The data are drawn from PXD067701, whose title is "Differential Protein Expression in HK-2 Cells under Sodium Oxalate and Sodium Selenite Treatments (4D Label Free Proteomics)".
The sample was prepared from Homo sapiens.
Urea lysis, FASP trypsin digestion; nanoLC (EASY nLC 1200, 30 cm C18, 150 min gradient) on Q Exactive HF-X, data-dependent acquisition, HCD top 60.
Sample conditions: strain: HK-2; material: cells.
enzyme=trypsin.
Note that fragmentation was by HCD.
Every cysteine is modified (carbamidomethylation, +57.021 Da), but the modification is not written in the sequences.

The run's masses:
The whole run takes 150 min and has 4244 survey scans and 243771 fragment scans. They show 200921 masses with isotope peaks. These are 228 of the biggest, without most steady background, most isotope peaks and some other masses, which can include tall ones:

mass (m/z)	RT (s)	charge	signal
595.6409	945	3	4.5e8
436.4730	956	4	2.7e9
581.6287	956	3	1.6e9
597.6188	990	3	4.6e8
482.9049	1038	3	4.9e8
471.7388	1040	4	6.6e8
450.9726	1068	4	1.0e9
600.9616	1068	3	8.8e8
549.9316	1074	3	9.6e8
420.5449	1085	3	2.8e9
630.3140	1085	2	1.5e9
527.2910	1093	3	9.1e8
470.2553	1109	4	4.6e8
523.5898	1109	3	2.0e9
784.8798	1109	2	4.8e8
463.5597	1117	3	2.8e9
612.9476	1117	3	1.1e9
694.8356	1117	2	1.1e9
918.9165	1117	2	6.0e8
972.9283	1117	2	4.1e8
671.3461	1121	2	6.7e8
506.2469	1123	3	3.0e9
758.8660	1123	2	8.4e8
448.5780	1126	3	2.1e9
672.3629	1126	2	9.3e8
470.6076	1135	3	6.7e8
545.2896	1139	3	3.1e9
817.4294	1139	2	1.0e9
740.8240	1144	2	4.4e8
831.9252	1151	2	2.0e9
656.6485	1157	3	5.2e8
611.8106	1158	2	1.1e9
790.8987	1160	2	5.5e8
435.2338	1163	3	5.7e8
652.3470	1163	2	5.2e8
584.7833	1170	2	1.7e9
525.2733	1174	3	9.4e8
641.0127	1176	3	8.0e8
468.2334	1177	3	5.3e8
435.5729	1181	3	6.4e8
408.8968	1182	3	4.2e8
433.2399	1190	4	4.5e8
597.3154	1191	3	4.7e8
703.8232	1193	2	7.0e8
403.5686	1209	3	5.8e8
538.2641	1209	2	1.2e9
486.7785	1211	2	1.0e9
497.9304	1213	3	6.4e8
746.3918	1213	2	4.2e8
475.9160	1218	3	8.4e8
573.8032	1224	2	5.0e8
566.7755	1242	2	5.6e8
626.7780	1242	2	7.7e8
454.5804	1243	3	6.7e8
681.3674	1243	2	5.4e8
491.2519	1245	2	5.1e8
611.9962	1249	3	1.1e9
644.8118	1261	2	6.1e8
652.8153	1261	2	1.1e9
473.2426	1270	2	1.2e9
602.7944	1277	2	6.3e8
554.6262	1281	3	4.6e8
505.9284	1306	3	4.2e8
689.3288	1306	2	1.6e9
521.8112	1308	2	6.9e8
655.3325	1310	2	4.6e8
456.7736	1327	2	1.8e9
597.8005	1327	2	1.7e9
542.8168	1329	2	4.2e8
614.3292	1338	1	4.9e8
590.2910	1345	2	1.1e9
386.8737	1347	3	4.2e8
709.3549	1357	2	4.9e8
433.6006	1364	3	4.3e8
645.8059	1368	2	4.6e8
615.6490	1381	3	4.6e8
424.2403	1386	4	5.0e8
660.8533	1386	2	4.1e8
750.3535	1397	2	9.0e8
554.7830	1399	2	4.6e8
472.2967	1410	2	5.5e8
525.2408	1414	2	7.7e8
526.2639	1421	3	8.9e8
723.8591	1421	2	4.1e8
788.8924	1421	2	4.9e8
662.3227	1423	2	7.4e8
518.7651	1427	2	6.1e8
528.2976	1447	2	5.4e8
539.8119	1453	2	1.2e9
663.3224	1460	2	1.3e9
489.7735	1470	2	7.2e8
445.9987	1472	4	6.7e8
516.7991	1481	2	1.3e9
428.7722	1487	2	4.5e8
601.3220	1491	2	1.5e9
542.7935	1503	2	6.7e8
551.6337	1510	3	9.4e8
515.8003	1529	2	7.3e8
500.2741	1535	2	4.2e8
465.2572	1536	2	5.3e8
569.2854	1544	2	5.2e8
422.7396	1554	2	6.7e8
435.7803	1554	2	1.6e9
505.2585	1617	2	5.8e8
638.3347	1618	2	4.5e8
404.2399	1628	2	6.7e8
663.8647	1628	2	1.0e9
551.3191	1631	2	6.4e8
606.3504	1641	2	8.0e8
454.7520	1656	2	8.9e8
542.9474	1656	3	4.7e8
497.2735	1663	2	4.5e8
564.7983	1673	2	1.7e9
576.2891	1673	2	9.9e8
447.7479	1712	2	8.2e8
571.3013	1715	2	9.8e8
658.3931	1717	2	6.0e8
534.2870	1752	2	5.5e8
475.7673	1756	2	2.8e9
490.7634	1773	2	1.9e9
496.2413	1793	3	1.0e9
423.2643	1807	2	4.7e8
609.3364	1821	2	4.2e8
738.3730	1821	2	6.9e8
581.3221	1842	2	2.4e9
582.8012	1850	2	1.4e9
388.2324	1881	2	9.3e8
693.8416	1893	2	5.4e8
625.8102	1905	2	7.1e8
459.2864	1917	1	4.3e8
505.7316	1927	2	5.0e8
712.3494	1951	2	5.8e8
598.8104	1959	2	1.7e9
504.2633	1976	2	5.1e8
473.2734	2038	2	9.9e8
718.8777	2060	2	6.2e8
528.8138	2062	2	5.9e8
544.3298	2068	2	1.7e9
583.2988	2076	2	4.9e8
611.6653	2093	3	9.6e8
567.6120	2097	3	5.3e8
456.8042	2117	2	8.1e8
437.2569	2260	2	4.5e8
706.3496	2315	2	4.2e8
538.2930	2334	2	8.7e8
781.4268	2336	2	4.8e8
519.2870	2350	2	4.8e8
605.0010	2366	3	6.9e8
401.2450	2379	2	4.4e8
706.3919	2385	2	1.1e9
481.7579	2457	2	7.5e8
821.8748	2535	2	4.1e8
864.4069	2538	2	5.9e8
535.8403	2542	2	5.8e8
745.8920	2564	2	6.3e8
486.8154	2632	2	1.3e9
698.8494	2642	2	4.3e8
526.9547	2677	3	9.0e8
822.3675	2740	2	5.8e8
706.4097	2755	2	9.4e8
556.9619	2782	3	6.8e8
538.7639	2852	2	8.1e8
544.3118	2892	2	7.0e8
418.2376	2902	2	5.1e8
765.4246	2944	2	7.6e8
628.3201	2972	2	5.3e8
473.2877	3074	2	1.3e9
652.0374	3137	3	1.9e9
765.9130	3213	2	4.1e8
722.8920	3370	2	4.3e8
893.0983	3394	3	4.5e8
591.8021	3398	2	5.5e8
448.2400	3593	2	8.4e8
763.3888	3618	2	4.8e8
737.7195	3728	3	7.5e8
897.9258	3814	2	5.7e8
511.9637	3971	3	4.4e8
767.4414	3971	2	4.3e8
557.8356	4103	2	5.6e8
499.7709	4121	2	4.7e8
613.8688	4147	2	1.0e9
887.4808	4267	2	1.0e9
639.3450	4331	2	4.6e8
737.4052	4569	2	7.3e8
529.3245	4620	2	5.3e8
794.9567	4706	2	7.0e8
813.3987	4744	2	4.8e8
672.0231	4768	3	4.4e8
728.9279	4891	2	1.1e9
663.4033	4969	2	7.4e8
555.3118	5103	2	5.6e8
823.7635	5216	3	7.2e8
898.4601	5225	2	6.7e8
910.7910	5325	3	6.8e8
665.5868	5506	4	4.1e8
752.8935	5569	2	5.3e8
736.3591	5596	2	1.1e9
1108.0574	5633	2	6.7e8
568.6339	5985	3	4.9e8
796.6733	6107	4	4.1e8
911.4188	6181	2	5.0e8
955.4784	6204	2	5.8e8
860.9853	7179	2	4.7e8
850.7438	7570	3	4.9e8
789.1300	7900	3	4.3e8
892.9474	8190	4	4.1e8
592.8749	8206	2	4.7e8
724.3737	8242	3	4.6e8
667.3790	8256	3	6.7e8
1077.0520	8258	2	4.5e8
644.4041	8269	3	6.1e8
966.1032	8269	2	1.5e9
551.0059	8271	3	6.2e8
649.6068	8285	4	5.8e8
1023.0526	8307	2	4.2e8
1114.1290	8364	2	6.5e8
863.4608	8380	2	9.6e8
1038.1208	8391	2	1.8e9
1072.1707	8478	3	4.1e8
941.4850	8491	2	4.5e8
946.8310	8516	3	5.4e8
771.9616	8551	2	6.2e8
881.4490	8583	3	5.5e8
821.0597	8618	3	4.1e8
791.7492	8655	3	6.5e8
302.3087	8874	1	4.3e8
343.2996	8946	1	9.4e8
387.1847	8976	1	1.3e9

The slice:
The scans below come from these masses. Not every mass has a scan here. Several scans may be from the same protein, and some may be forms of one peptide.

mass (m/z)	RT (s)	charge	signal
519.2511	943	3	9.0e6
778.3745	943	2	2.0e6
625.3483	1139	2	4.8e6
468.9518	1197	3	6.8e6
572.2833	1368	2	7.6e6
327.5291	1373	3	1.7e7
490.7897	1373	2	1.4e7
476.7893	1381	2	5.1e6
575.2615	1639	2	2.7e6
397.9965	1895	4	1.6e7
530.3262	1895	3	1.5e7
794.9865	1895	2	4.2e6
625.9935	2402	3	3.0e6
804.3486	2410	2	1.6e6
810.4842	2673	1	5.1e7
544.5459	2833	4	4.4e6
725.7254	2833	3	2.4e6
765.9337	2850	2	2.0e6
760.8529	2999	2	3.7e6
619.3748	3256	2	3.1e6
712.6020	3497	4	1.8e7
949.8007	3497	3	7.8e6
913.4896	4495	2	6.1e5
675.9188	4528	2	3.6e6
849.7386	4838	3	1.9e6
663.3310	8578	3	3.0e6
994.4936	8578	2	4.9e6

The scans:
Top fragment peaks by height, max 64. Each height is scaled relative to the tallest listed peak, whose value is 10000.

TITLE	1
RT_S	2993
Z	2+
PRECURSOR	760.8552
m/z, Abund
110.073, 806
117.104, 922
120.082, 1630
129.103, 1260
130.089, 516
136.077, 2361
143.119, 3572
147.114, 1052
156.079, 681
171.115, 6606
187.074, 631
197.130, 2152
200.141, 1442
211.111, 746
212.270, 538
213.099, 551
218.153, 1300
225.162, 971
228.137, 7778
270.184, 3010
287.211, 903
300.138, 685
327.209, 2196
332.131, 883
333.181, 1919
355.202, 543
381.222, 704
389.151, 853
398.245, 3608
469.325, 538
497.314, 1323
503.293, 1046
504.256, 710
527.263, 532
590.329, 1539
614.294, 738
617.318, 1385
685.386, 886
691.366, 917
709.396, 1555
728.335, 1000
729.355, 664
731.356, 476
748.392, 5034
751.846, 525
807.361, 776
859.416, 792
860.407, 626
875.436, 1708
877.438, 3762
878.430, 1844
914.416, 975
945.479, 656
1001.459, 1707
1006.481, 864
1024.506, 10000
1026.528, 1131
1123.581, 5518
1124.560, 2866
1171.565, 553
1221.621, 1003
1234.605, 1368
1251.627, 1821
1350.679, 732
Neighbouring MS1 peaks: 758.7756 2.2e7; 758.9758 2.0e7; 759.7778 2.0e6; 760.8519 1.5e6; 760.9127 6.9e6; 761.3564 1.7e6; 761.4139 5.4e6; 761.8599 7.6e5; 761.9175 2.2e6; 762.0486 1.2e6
Assigned peaks: immonium H = 110.073, immonium Y = 136.077, y1 = 156.079, b2 = 187.074, y2 = 213.099, y3 = 300.138, b3-H2O = 332.131, b4-H2O = 389.151, y5 = 527.263, y6 = 614.294, y7 = 728.335, prec-H2O(2+) = 751.846, y8 = 914.416, y9 = 1001.459, y11 = 1171.565
Putative peptide: EGYGLSWNSNLSGH (prob. 0.90)
From: Histone-binding protein RBBP7 (RBBP7, Q16576)

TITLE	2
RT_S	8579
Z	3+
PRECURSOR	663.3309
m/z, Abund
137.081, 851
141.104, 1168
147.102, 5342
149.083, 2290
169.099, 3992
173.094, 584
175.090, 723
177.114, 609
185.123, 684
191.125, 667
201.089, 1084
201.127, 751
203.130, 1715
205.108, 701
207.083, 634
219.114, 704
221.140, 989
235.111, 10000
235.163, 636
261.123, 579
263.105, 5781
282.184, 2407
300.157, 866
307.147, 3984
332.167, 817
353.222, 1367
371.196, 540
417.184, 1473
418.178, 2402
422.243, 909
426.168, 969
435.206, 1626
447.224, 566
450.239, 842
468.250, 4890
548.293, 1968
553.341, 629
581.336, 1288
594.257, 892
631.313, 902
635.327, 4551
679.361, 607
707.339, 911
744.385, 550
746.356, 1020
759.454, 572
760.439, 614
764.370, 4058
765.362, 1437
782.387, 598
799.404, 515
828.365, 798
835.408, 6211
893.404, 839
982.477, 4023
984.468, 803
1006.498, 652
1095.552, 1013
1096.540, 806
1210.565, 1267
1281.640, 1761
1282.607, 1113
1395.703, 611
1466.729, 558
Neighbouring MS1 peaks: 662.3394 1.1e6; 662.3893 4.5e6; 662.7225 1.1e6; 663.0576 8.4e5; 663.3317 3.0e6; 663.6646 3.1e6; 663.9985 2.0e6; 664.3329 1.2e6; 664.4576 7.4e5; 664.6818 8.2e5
Assigned peaks: int PA-CO = 141.104, int PA = 169.099, int AE-CO = 173.094, int AE = 201.089, int SL = 201.127, int FA = 219.114, a2 = 235.111, b2 = 263.105, int PAI = 282.184, int IAD = 300.157, y2 = 307.147, int PAIA = 353.222, int AIAD = 371.196, y3-NH3 = 418.178, b3 = 426.168, y3 = 435.206, int PAIAD = 468.250, y4 = 548.293, int PAIADL = 581.336, b5 = 594.257, y5 = 635.327, b6 = 707.339, y6-H2O = 746.356, y6 = 764.370, y7 = 835.408, b8 = 893.404, y8 = 982.477, b9 = 1006.498, y9 = 1095.552, y10 = 1210.565, y11 = 1281.640
Putative peptide: DFYPAIADLFAESLQCK (prob. 0.99)
From: Endoplasmic reticulum protein SC65 (P3H4, Q92791)

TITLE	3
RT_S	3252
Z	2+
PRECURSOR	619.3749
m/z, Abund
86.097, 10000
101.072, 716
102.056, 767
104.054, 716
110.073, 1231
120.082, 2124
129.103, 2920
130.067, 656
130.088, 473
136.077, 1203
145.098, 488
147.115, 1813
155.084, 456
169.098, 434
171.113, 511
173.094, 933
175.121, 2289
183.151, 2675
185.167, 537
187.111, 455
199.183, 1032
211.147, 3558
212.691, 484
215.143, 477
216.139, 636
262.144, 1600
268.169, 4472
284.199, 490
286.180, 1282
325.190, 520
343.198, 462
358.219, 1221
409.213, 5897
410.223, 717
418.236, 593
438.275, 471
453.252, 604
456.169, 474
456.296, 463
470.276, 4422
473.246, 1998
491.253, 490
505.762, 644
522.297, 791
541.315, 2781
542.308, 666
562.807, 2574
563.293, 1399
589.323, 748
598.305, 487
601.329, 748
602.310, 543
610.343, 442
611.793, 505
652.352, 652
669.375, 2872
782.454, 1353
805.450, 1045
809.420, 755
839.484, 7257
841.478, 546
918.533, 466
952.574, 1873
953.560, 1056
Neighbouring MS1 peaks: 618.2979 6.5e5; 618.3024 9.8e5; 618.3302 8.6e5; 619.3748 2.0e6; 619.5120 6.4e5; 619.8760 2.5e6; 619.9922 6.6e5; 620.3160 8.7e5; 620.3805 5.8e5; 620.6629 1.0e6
Assigned peaks: immonium L/I = 86.097, immonium Q = 101.072, a2 = 145.098, b2-H2O = 155.084, int AP = 169.098, int LG = 171.113, b2 = 173.094, y1 = 175.121, int TL = 215.143, b3-H2O = 268.169, int LLG = 284.199, b3 = 286.180, b5-H2O = 438.275, y4-NH3 = 453.252, y4 = 470.276, y5 = 541.315, y6-NH3 = 652.352, y6 = 669.375, y7 = 782.454, y8 = 839.484, y9 = 952.574
Putative peptide: ATLLGLQAPPTR (prob. 0.99)
From: Eukaryotic translation initiation factor 3 subunit A (EIF3A, Q14152)

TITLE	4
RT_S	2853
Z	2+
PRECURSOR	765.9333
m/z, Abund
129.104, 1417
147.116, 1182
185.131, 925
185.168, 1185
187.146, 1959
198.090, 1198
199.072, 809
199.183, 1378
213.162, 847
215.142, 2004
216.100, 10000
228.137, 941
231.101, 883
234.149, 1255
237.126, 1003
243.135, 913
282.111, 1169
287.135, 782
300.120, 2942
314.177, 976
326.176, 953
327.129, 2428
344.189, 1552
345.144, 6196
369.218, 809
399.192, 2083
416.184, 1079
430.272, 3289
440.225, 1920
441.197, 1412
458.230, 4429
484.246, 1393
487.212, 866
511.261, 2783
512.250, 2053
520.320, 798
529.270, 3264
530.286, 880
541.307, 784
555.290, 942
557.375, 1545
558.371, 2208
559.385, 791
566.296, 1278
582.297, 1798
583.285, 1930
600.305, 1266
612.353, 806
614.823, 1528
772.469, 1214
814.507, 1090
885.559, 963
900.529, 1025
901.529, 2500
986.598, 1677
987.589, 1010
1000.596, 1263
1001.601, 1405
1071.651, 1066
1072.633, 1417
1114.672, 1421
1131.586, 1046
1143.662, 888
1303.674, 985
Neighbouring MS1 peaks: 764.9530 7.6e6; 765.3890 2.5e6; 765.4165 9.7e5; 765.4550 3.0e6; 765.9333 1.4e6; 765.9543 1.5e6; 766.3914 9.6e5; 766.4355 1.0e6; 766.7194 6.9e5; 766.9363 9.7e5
Assigned peaks: a2 = 199.183, y6 = 772.469, y7 = 885.559, y11 = 1303.674
Putative peptide: LLDMDGIIVEKQR as its M+1 isotope (prob. 0.55) / DTTVQTLTLQPSVK (prob. 0.15)
Different peptides fit this precursor.
From: Eukaryotic translation initiation factor 3 subunit A (EIF3A, Q14152), if the peptide is right

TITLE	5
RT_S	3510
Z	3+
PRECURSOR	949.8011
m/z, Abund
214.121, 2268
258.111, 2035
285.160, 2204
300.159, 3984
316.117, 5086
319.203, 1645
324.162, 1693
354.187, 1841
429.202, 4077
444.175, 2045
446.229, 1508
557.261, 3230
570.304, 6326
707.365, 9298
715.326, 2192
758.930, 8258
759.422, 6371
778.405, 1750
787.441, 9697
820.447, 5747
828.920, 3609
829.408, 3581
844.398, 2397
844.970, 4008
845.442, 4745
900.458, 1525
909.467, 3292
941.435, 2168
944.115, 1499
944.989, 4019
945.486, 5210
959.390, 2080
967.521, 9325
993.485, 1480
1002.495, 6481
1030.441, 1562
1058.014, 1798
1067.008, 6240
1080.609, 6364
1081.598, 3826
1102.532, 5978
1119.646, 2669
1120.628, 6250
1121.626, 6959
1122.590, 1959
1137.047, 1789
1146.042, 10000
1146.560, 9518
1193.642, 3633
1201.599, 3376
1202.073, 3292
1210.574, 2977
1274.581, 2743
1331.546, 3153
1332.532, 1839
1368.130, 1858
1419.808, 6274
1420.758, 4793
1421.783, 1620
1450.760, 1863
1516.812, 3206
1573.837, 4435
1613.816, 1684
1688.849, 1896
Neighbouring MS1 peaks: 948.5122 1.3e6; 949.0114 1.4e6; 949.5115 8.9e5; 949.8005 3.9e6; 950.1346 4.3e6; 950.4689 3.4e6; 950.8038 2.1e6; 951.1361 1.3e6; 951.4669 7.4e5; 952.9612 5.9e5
Assigned peaks: int EQ = 258.111, b3 = 300.159, int GEE = 316.117, y3 = 319.203, y7(2+) = 354.187, b4 = 429.202, int GEEQ = 444.175, b5 = 557.261, y6 = 570.304, y7 = 707.365, b7 = 715.326, y14(2+) = 758.930, y15(2+) = 787.441, y8 = 820.447, y17-H2O(2+) = 900.458, y17(2+) = 909.467, prec-NH3(3+) = 944.115, y18(2+) = 944.989, y18(2+) iso1 = 945.486, b9 = 959.390, y9 = 967.521, y19-H2O(2+) = 993.485, y19(2+) = 1002.495, b10 = 1030.441, y20-H2O(2+) = 1058.014, y20(2+) = 1067.008, y10 = 1080.609, y21(2+) = 1102.532, y22-H2O(2+) = 1137.047, y22(2+) = 1146.042, y23-NH3(2+) = 1201.599, y24(2+) = 1274.581, b13 = 1331.546, y13 = 1419.808, y14 = 1516.812, y15 = 1573.837, y16 = 1688.849
Putative peptide: IGEEQSAEDAEDGPPELLFIHGGHTAK (prob. 0.99)
From: Histone-binding protein RBBP7 (RBBP7, Q16576)

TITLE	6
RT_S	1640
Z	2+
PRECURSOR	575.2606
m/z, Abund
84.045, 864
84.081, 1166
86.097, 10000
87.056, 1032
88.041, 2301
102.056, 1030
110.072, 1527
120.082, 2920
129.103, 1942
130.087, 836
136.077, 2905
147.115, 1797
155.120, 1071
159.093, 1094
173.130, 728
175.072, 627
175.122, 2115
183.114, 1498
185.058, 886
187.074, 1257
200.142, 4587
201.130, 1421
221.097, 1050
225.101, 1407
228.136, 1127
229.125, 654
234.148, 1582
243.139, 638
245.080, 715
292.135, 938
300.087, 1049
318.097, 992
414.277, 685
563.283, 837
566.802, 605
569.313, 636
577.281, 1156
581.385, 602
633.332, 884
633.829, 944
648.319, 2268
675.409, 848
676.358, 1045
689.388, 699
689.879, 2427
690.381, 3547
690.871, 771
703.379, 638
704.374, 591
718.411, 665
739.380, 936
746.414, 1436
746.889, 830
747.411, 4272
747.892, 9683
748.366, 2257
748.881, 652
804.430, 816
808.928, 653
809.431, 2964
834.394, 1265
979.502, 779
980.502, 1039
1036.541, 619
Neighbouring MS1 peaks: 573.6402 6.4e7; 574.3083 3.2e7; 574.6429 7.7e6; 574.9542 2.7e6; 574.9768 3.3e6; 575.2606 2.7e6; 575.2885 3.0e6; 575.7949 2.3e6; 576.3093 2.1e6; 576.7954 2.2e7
Assigned peaks: immonium E-H2O = 84.045, immonium L/I = 86.097, immonium D = 88.041, immonium E = 102.056, immonium W = 159.093, y1 = 175.122, b2 = 187.074, y4 = 577.281, y5 = 648.319, y6 = 834.394
Putative peptide: ADEWACELR (prob. 0.99)
From: Endoplasmic reticulum protein SC65 (P3H4, Q92791)

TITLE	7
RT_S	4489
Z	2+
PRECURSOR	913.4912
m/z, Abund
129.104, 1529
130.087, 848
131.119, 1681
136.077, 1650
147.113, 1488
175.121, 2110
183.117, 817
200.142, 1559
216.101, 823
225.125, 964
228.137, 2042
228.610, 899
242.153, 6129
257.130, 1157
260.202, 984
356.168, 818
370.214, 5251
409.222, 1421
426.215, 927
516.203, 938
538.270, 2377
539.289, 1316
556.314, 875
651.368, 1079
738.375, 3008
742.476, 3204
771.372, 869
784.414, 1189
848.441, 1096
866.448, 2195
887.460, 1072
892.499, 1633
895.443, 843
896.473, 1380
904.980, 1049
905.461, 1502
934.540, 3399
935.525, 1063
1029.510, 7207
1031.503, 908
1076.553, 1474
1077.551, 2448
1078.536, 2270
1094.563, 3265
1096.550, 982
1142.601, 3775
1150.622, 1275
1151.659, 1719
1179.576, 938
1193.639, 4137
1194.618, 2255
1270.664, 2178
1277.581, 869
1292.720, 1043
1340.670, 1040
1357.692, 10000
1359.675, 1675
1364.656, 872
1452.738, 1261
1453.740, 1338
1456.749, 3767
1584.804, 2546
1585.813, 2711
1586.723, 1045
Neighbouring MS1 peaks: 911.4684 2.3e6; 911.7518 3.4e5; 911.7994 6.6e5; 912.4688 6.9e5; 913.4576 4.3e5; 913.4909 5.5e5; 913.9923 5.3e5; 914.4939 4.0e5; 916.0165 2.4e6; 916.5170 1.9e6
Assigned peaks: immonium Y = 136.077, y1 = 175.121, int QV-CO = 200.142, int SQ = 216.101, b2-NH3 = 225.125, int QV = 228.137, b2 = 242.153, int QQ = 257.130, b3 = 370.214, y3 = 409.222, y4 = 538.270, b5-NH3 = 539.289, b5 = 556.314, y6 = 738.375, y13-NH3(2+) = 784.414, y7-H2O = 848.441, y7 = 866.448, prec-NH3(2+) = 904.980, y8 = 1029.510, y9 = 1142.601, y10 = 1270.664, y11-NH3 = 1340.670, y11 = 1357.692, y12 = 1456.749, y13 = 1584.804, y13 iso1 = 1585.813
Putative peptide: LQQVSQIYQSIEFSR (prob. 0.99)
From: Eukaryotic translation initiation factor 3 subunit A (EIF3A, Q14152)

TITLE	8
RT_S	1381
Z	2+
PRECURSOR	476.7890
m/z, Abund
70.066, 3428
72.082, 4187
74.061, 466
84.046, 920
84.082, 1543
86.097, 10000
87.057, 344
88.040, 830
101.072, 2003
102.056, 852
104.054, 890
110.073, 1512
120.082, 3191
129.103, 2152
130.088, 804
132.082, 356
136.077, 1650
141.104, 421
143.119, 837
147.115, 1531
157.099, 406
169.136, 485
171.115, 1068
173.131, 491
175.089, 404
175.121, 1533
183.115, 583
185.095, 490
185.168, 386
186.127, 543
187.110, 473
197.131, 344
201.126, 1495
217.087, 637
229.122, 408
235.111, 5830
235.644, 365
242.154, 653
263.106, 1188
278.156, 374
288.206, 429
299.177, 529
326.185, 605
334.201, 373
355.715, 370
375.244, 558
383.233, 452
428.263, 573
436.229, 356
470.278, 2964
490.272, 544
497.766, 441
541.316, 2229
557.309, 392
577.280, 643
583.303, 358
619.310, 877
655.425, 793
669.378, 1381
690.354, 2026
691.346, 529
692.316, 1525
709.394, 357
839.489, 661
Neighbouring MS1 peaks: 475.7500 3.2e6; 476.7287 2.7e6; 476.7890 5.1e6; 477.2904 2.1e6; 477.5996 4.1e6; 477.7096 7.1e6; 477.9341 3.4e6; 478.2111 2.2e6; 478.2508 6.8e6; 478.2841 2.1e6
Compared with scan 3, this peptide measures about 285.17 Da lighter. Shared peaks include that scan's y1, y4, y5, y6 and y8.
Assigned peaks: immonium P = 70.066, immonium T = 74.061, immonium Q-NH3 = 84.046, immonium L/I = 86.097, immonium Q = 101.072, a2 = 143.119, b2 = 171.115, y1 = 175.121, y4(2+) = 235.644, int GLQ = 299.177, y6-H2O(2+) = 326.185, y4 = 470.278, y5 = 541.316, y6 = 669.378, y8 = 839.489
Putative peptide: LGLQAPPTR (prob. 0.99)
From: Eukaryotic translation initiation factor 3 subunit A (EIF3A, Q14152)

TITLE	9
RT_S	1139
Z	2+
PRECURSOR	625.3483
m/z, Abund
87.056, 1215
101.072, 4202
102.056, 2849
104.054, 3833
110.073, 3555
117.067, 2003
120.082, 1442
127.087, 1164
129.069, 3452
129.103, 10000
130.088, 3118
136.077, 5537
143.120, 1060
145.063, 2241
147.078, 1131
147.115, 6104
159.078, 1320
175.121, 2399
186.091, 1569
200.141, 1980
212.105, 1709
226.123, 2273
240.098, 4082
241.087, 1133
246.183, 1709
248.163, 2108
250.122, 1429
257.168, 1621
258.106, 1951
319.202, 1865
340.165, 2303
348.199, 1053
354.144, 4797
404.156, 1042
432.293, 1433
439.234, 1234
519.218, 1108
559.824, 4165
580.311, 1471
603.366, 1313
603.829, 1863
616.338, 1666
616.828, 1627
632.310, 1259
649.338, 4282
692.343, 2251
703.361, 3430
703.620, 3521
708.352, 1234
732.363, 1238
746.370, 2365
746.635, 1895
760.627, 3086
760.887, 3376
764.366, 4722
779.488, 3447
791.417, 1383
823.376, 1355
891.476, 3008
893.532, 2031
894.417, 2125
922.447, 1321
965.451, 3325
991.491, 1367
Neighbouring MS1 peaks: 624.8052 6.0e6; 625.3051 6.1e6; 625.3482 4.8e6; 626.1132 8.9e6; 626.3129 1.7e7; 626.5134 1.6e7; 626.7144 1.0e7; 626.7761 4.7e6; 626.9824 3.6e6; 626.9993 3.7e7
Assigned peaks: immonium N = 87.056, immonium Q = 101.072, immonium M = 104.054, immonium H = 110.073, y1-H2O = 129.103, y1-NH3 = 130.088, y1 = 147.115, y2 = 248.163, y3 = 319.202, int PQN = 340.165, y4 = 432.293, y10(2+) = 559.824, prec-H2O(2+) = 616.338, prec-NH3(2+) = 616.828, y7 = 779.488, y8 = 893.532
Putative peptide: MPQNPHIIATK (prob. 0.99)
From: Histone-binding protein RBBP7 (RBBP7, Q16576)

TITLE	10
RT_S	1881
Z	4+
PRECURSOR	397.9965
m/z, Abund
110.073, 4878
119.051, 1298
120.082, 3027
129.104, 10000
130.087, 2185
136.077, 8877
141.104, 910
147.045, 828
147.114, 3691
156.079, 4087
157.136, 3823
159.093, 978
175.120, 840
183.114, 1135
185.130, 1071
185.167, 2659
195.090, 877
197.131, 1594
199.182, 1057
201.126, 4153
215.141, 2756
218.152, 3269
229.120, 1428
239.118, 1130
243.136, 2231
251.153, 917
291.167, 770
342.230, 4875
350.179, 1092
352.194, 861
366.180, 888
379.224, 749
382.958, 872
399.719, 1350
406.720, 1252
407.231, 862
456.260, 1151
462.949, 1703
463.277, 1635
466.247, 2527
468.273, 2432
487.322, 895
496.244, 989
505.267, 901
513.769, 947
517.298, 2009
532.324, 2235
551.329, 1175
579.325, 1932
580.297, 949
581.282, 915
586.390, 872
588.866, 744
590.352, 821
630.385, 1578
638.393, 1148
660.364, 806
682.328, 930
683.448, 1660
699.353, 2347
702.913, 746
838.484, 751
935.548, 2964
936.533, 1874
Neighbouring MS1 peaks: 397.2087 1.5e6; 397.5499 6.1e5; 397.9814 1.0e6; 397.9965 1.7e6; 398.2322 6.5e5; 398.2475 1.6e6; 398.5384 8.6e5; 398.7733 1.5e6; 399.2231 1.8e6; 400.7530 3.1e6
Assigned peaks: immonium H = 110.073, y1-H2O = 129.104, y1-NH3 = 130.087, y1 = 147.114, a2 = 157.136, b2 = 185.130, y8(2+) = 468.273, y4 = 517.298, y9(2+) = 532.324, y10(2+) = 588.866, y5 = 630.385, y11(2+) = 638.393, y12(2+) = 702.913, y7 = 838.484, y8 = 935.548
Putative peptide: ALEVIKPAHILQEK (prob. 0.99)
From: Eukaryotic translation initiation factor 3 subunit A (EIF3A, Q14152)

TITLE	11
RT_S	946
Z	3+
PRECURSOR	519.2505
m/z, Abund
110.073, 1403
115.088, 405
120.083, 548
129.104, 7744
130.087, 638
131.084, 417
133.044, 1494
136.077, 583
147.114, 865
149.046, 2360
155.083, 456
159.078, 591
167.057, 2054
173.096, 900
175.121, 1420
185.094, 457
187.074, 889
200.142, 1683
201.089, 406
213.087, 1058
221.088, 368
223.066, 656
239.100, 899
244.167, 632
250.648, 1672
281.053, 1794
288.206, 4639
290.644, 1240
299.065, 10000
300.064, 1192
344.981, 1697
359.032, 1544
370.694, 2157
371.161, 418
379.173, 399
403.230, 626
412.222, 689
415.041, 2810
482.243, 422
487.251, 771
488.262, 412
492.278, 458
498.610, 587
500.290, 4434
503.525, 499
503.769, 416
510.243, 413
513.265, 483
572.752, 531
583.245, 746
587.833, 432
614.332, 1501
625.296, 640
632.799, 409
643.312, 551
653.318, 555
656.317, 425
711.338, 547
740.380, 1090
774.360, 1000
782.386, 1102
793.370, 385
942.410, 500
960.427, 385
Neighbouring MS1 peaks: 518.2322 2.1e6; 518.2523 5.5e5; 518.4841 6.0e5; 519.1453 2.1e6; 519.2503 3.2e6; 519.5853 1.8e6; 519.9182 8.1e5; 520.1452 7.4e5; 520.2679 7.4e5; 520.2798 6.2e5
Assigned peaks: immonium C(cam) = 133.044, y1 = 175.121, b2 = 200.142, y4(2+) = 250.648, y2 = 288.206, int PSGE = 371.161, y6-NH3(2+) = 379.173, y3 = 403.230, b4 = 412.222, y4 = 500.290, y10(2+) = 572.752, int PDPSGE = 583.245, y5 = 614.332, b7 = 653.318, y6 = 774.360, b8 = 782.386, b9 = 942.410, y8 = 960.427
Putative peptide: AKPDPSGECNPDLR (prob. 0.99)
From: Histone-binding protein RBBP7 (RBBP7, Q16576)

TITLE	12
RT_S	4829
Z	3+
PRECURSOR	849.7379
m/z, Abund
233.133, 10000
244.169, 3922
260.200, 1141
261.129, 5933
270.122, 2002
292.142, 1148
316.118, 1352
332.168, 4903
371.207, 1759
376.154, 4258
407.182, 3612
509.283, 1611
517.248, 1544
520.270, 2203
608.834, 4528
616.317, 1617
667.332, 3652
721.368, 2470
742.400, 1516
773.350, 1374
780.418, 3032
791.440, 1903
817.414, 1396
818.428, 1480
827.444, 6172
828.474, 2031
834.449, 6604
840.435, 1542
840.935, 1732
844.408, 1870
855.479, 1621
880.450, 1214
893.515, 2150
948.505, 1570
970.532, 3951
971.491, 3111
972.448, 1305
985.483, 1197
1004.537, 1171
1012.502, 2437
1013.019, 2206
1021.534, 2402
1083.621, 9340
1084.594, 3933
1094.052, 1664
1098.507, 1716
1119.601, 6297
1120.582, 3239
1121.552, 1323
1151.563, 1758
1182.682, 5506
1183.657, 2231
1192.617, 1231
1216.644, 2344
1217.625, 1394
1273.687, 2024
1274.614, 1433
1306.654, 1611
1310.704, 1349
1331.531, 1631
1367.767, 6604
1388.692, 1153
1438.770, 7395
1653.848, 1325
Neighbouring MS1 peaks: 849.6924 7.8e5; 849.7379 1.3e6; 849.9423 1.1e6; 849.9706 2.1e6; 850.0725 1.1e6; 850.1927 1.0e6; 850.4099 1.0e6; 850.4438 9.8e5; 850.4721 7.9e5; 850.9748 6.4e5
Against scan 5, the neutral mass is about 300.19 Da lighter. Shared peaks include scan 5's b13. Moved by the same mass: that scan's y6 to 270.122 (y3 here), y7 to 407.182 (y4 here), y8 to 520.270 (y5 here), y9 to 667.332 (y6 here), y10 to 780.418 (y7 here).
Assigned peaks: y3 = 270.122, y4 = 407.182, y5 = 520.270, y11(2+) = 608.834, y6 = 667.332, y7 = 780.418, y8 = 893.515, y9-H2O = 1004.537, y10 = 1119.601, y11 = 1216.644, y12 = 1273.687, b13 = 1331.531, y13 = 1388.692
Putative peptide: IGEEQSAEDAEDGPPELLFIHGGH (prob. 0.90)
From: Histone-binding protein RBBP7 (RBBP7, Q16576)

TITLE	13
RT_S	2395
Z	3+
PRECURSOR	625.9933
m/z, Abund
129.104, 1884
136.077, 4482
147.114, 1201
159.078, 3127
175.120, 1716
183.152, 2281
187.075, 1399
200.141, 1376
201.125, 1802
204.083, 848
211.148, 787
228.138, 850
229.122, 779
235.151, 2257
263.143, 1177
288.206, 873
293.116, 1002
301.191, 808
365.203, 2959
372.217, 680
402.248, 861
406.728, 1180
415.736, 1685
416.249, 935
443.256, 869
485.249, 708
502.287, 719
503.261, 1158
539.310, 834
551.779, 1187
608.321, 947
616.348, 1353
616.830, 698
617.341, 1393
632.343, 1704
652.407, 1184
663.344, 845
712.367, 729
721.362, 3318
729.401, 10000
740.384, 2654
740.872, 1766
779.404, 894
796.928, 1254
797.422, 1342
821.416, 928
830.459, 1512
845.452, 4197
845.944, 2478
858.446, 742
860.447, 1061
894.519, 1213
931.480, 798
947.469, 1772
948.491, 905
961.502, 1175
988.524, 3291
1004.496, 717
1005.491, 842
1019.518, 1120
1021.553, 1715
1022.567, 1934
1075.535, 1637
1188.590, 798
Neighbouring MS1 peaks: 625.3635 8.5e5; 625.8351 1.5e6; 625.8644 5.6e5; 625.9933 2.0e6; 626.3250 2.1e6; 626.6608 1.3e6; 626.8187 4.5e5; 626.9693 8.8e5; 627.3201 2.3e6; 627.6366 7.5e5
Assigned peaks: a2 = 159.078, y1 = 175.120, b2 = 187.075, y2 = 288.206, y6(2+) = 365.203, int PIGPH = 502.287, y5 = 632.343, y11(2+) = 663.344, y6-NH3 = 712.367, y6 = 729.401, y13(2+) = 740.384, y14(2+) = 796.928, y15(2+) = 845.452, y7 = 860.447, y8 = 947.469, y9 = 1075.535
Putative peptide: DAPIGPHLQSMPSEQIR (prob. 0.99)
From: Eukaryotic translation initiation factor 3 subunit A (EIF3A, Q14152)

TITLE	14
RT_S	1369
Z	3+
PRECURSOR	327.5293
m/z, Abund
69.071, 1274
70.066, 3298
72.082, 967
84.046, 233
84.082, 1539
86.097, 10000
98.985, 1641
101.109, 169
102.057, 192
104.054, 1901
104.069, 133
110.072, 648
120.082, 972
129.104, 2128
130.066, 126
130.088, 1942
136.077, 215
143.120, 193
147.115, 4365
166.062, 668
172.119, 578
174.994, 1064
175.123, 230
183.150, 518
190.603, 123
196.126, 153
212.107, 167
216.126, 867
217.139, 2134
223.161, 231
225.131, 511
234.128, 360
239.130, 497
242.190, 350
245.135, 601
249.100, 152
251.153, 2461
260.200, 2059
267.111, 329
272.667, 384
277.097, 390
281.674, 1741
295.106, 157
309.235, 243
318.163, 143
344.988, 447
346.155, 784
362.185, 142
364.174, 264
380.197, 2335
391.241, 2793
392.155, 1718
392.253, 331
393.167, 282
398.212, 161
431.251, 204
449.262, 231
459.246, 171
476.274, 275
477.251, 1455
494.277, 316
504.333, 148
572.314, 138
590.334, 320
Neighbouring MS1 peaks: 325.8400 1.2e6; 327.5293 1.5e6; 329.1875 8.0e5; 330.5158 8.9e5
Assigned peaks: immonium P = 70.066, immonium E-H2O = 84.046, immonium K-NH3 = 84.082, immonium L/I = 86.097, immonium K = 101.109, immonium E = 102.057, immonium M = 104.054, immonium H = 110.072, y1-H2O = 129.104, y1-NH3 = 130.088, y1 = 147.115, b3(2+) = 190.603, y3(2+) = 196.126, int IM-CO = 217.139, a2 = 223.161, b4(2+) = 239.130, y2-H2O = 242.190, int IM = 245.135, int HE-H2O = 249.100, b2 = 251.153, y2 = 260.200, int HE = 267.111, b3-H2O = 362.185, b3 = 380.197, y3 = 391.241, b4-H2O = 459.246, b4 = 477.251, y4 = 504.333, b5 = 590.334
Putative peptide: IHEPIMLK (prob. 0.99)
From: Eukaryotic translation initiation factor 3 subunit A (EIF3A, Q14152)

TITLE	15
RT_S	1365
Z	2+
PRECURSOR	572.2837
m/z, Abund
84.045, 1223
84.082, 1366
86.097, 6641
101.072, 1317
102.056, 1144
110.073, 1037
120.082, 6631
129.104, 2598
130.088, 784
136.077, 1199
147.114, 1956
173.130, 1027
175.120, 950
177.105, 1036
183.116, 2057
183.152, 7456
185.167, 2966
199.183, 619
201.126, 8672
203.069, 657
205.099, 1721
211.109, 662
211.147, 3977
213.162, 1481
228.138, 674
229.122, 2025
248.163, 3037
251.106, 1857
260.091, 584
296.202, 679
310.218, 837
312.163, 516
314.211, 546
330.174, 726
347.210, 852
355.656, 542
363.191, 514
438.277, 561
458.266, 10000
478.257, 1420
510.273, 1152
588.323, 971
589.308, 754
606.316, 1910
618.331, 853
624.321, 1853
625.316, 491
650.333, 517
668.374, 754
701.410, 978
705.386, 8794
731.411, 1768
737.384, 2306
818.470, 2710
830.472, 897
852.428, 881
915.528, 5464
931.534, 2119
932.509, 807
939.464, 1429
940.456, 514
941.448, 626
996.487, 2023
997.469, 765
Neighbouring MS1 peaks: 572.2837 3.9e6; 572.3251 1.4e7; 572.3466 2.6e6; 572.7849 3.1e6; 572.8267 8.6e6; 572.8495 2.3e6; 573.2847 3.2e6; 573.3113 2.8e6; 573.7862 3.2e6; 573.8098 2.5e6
Assigned peaks: immonium L/I = 86.097, immonium F = 120.082, immonium Y = 136.077, y1 = 175.120, a2 = 177.105, b2 = 205.099, int GSD = 260.091, y3-NH3 = 330.174, y3 = 347.210, y4 = 510.273, y5-H2O = 606.316, y5 = 624.321, y6 = 737.384, y7 = 852.428, y8 = 939.464, y9 = 996.487
Putative peptide: FGSDLNYATR (prob. 0.98)
From: Eukaryotic translation initiation factor 3 subunit A (EIF3A, Q14152)

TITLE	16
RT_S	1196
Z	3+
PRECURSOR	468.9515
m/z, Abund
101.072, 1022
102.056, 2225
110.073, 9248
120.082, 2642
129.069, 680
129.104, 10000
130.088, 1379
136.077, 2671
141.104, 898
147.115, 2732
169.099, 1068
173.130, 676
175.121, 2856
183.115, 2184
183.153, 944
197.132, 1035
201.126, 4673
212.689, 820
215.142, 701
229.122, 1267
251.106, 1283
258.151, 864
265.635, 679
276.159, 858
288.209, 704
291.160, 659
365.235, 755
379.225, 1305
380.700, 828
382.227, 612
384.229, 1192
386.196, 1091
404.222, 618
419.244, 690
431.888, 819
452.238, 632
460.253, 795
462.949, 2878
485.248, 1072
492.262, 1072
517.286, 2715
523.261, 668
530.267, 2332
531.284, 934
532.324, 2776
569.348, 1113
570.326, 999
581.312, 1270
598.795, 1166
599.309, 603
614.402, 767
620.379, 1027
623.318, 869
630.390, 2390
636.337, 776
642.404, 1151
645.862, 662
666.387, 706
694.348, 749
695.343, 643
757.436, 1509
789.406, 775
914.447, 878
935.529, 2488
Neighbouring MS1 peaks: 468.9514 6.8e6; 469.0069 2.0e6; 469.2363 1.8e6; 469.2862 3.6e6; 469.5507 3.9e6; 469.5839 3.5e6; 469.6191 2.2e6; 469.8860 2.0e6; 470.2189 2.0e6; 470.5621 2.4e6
Compared with scan 10, this peptide measures about 184.12 Da lighter. The peaks in common include scan 10's y1, y5 and y9(2+).
Assigned peaks: immonium Q = 101.072, a1 = 102.056, immonium H = 110.073, y1-H2O = 129.104, y1-NH3 = 130.088, y1 = 147.115, a2 = 201.126, b2 = 229.122, y2-H2O = 258.151, y2 = 276.159, b7-H2O(2+) = 379.225, y6(2+) = 384.229, y3 = 404.222, int PAHI = 419.244, prec-H2O(3+) = 462.949, y9(2+) = 532.324, y5 = 630.390
Putative peptide: EVIKPAHILQEK (prob. 0.99)
From: Eukaryotic translation initiation factor 3 subunit A (EIF3A, Q14152)

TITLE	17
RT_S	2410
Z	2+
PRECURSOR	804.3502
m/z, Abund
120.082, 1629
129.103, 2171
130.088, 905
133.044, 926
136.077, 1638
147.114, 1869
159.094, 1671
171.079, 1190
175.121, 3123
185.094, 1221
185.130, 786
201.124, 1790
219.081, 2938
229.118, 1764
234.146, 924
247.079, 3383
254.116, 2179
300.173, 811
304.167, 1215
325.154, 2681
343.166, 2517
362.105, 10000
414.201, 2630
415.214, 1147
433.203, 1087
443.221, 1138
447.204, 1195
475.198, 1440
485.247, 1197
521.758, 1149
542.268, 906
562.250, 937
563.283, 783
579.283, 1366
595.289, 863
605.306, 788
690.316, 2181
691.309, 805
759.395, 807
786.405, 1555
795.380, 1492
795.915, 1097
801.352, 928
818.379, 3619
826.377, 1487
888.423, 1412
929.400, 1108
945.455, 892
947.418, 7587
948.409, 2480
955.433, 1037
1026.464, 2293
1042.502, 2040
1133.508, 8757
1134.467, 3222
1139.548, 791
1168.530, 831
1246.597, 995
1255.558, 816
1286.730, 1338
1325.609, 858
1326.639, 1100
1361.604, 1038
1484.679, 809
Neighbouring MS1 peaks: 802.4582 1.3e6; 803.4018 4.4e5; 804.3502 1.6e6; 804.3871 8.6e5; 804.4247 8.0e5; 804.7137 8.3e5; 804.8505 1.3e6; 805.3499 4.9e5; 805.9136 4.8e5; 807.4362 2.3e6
Assigned peaks: immonium W = 159.094, y1 = 175.121, a2 = 219.081, b2 = 247.079, int LW = 300.173, y2 = 304.167, b3 = 362.105, y3 = 433.203, b4 = 475.198, y4 = 562.250, y5 = 690.316, y6-NH3 = 801.352, y6 = 818.379, y7-H2O = 929.400, y7 = 947.418, y8 = 1133.508, y9 = 1246.597, y10 = 1361.604
Putative peptide: DMDLWEQQEEER (prob. 0.99)
From: Eukaryotic translation initiation factor 3 subunit A (EIF3A, Q14152)

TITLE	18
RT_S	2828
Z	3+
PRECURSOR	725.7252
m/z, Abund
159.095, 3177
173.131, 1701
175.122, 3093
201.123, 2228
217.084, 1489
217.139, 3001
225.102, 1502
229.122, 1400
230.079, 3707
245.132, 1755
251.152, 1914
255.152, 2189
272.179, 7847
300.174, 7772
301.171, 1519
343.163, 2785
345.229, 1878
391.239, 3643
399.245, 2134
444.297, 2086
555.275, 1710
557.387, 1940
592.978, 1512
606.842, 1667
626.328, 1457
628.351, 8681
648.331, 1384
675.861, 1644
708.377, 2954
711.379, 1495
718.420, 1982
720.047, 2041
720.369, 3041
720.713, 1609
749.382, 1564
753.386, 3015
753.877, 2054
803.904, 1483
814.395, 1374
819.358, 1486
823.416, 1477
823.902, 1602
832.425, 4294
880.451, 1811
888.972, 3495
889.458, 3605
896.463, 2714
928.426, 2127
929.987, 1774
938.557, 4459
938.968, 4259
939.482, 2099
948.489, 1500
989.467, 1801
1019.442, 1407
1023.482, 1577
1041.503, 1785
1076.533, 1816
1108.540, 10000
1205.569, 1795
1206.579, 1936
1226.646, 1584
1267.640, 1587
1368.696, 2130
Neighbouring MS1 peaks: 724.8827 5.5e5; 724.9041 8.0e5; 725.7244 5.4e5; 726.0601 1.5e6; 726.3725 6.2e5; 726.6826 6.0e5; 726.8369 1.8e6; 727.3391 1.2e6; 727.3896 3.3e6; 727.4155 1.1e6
Assigned peaks: immonium W = 159.095, y1 = 175.122, a2 = 272.179, b2 = 300.174, y3 = 345.229, b3 = 399.245, y4 = 444.297, y5 = 557.387, y16(3+) = 592.978, y12-H2O(2+) = 675.861, prec-NH3(3+) = 720.047, y13(2+) = 753.386, y14(2+) = 803.904, y15-H2O(2+) = 823.416, y15-NH3(2+) = 823.902, y15(2+) = 832.425, y16-NH3(2+) = 880.451, y16(2+) = 888.972, y17-NH3(2+) = 929.987, y11 = 1267.640, y12 = 1368.696
Putative peptide: WLVLGTHTSDEQNHLVVAR (prob. 0.99)
From: Histone-binding protein RBBP7 (RBBP7, Q16576)

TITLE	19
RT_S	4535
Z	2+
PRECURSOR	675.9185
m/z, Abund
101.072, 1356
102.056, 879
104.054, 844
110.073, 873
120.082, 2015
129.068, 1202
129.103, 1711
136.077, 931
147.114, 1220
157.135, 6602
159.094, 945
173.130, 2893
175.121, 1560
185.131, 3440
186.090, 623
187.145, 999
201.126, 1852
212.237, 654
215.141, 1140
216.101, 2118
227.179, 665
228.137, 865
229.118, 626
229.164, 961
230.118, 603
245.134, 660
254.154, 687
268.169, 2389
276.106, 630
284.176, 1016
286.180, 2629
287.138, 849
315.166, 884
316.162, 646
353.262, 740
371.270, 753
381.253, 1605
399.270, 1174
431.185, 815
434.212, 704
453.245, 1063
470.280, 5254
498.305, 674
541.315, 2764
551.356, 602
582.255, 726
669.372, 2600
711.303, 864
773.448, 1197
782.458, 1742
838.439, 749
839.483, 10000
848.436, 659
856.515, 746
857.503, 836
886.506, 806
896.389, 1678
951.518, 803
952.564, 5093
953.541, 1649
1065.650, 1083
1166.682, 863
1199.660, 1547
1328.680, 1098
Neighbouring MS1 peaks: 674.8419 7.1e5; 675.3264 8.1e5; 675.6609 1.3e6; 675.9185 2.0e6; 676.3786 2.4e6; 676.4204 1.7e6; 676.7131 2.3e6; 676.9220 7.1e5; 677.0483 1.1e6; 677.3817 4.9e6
Against scan 3, this peptide measures about 113.09 Da heavier. The peaks in common include scan 3's y1, y4, y5, y6, y7, y8 and y9. Moved by the same mass: that scan's b2 to 286.180 (b3 here), b3 to 399.270 (b4 here).
Assigned peaks: immonium Q = 101.072, a2 = 157.135, y1 = 175.121, b2 = 185.131, int TL-CO = 187.145, int TL = 215.141, int LL = 227.179, b3-H2O = 268.169, b3 = 286.180, a4 = 371.270, b4-H2O = 381.253, b4 = 399.270, y4-NH3 = 453.245, y4 = 470.280, y5 = 541.315, b6-H2O = 551.356, y6 = 669.372, y7 = 782.458, y8 = 839.483, y9 = 952.564, y10 = 1065.650
Putative peptide: LATLLGLQAPPTR (prob. 0.99)
From: Eukaryotic translation initiation factor 3 subunit A (EIF3A, Q14152)

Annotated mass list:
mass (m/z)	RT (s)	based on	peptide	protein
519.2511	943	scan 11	AKPDPSGECNPDLR	RBBP7
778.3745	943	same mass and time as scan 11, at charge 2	AKPDPSGECNPDLR	RBBP7
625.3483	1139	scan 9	MPQNPHIIATK	RBBP7
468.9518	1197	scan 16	EVIKPAHILQEK	EIF3A
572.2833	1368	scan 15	FGSDLNYATR	EIF3A
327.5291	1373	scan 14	IHEPIMLK	EIF3A
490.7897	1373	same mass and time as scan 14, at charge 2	IHEPIMLK	EIF3A
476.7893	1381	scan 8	LGLQAPPTR	EIF3A
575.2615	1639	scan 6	ADEWACELR	P3H4
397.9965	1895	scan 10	ALEVIKPAHILQEK	EIF3A
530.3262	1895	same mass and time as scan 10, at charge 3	ALEVIKPAHILQEK	EIF3A
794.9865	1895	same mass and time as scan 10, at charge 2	ALEVIKPAHILQEK	EIF3A
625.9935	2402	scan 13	DAPIGPHLQSMPSEQIR	EIF3A
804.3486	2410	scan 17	DMDLWEQQEEER	EIF3A
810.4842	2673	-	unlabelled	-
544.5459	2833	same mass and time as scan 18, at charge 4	WLVLGTHTSDEQNHLVVAR	RBBP7
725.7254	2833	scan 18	WLVLGTHTSDEQNHLVVAR	RBBP7
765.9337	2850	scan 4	LLDMDGIIVEKQR as its M+1 isotope (uncertain)	EIF3A, if the peptide is right
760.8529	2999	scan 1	EGYGLSWNSNLSGH	RBBP7
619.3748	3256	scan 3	ATLLGLQAPPTR	EIF3A
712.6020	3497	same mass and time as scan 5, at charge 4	IGEEQSAEDAEDGPPELLFIHGGHTAK	RBBP7
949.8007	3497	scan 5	IGEEQSAEDAEDGPPELLFIHGGHTAK	RBBP7
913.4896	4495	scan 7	LQQVSQIYQSIEFSR	EIF3A
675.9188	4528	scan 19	LATLLGLQAPPTR	EIF3A
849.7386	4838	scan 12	IGEEQSAEDAEDGPPELLFIHGGH	RBBP7
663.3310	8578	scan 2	DFYPAIADLFAESLQCK	P3H4
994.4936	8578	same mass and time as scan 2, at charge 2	DFYPAIADLFAESLQCK	P3H4

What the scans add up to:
- Scans 1, 5, 9, 11, 12 and 18: 6 peptides of Histone-binding protein RBBP7 (RBBP7, Q16576). These scans cover residues 64-82, 132-142, 158-171, 178-191 and 349-375 of its 425 residues.
- Scans 2 and 6: 2 peptides of Endoplasmic reticulum protein SC65 (P3H4, Q92791). These scans cover residues 96-104 and 256-272 of its 437 residues.
- Scans 3, 7, 8, 10, 13, 14, 15, 16, 17 and 19: 10 peptides of Eukaryotic translation initiation factor 3 subunit A (EIF3A, Q14152). These scans cover residues 46-53, 355-367, 440-454, 493-502, 504-520, 533-546 and 721-732 of its 1382 residues. Scan 4 may belong here too.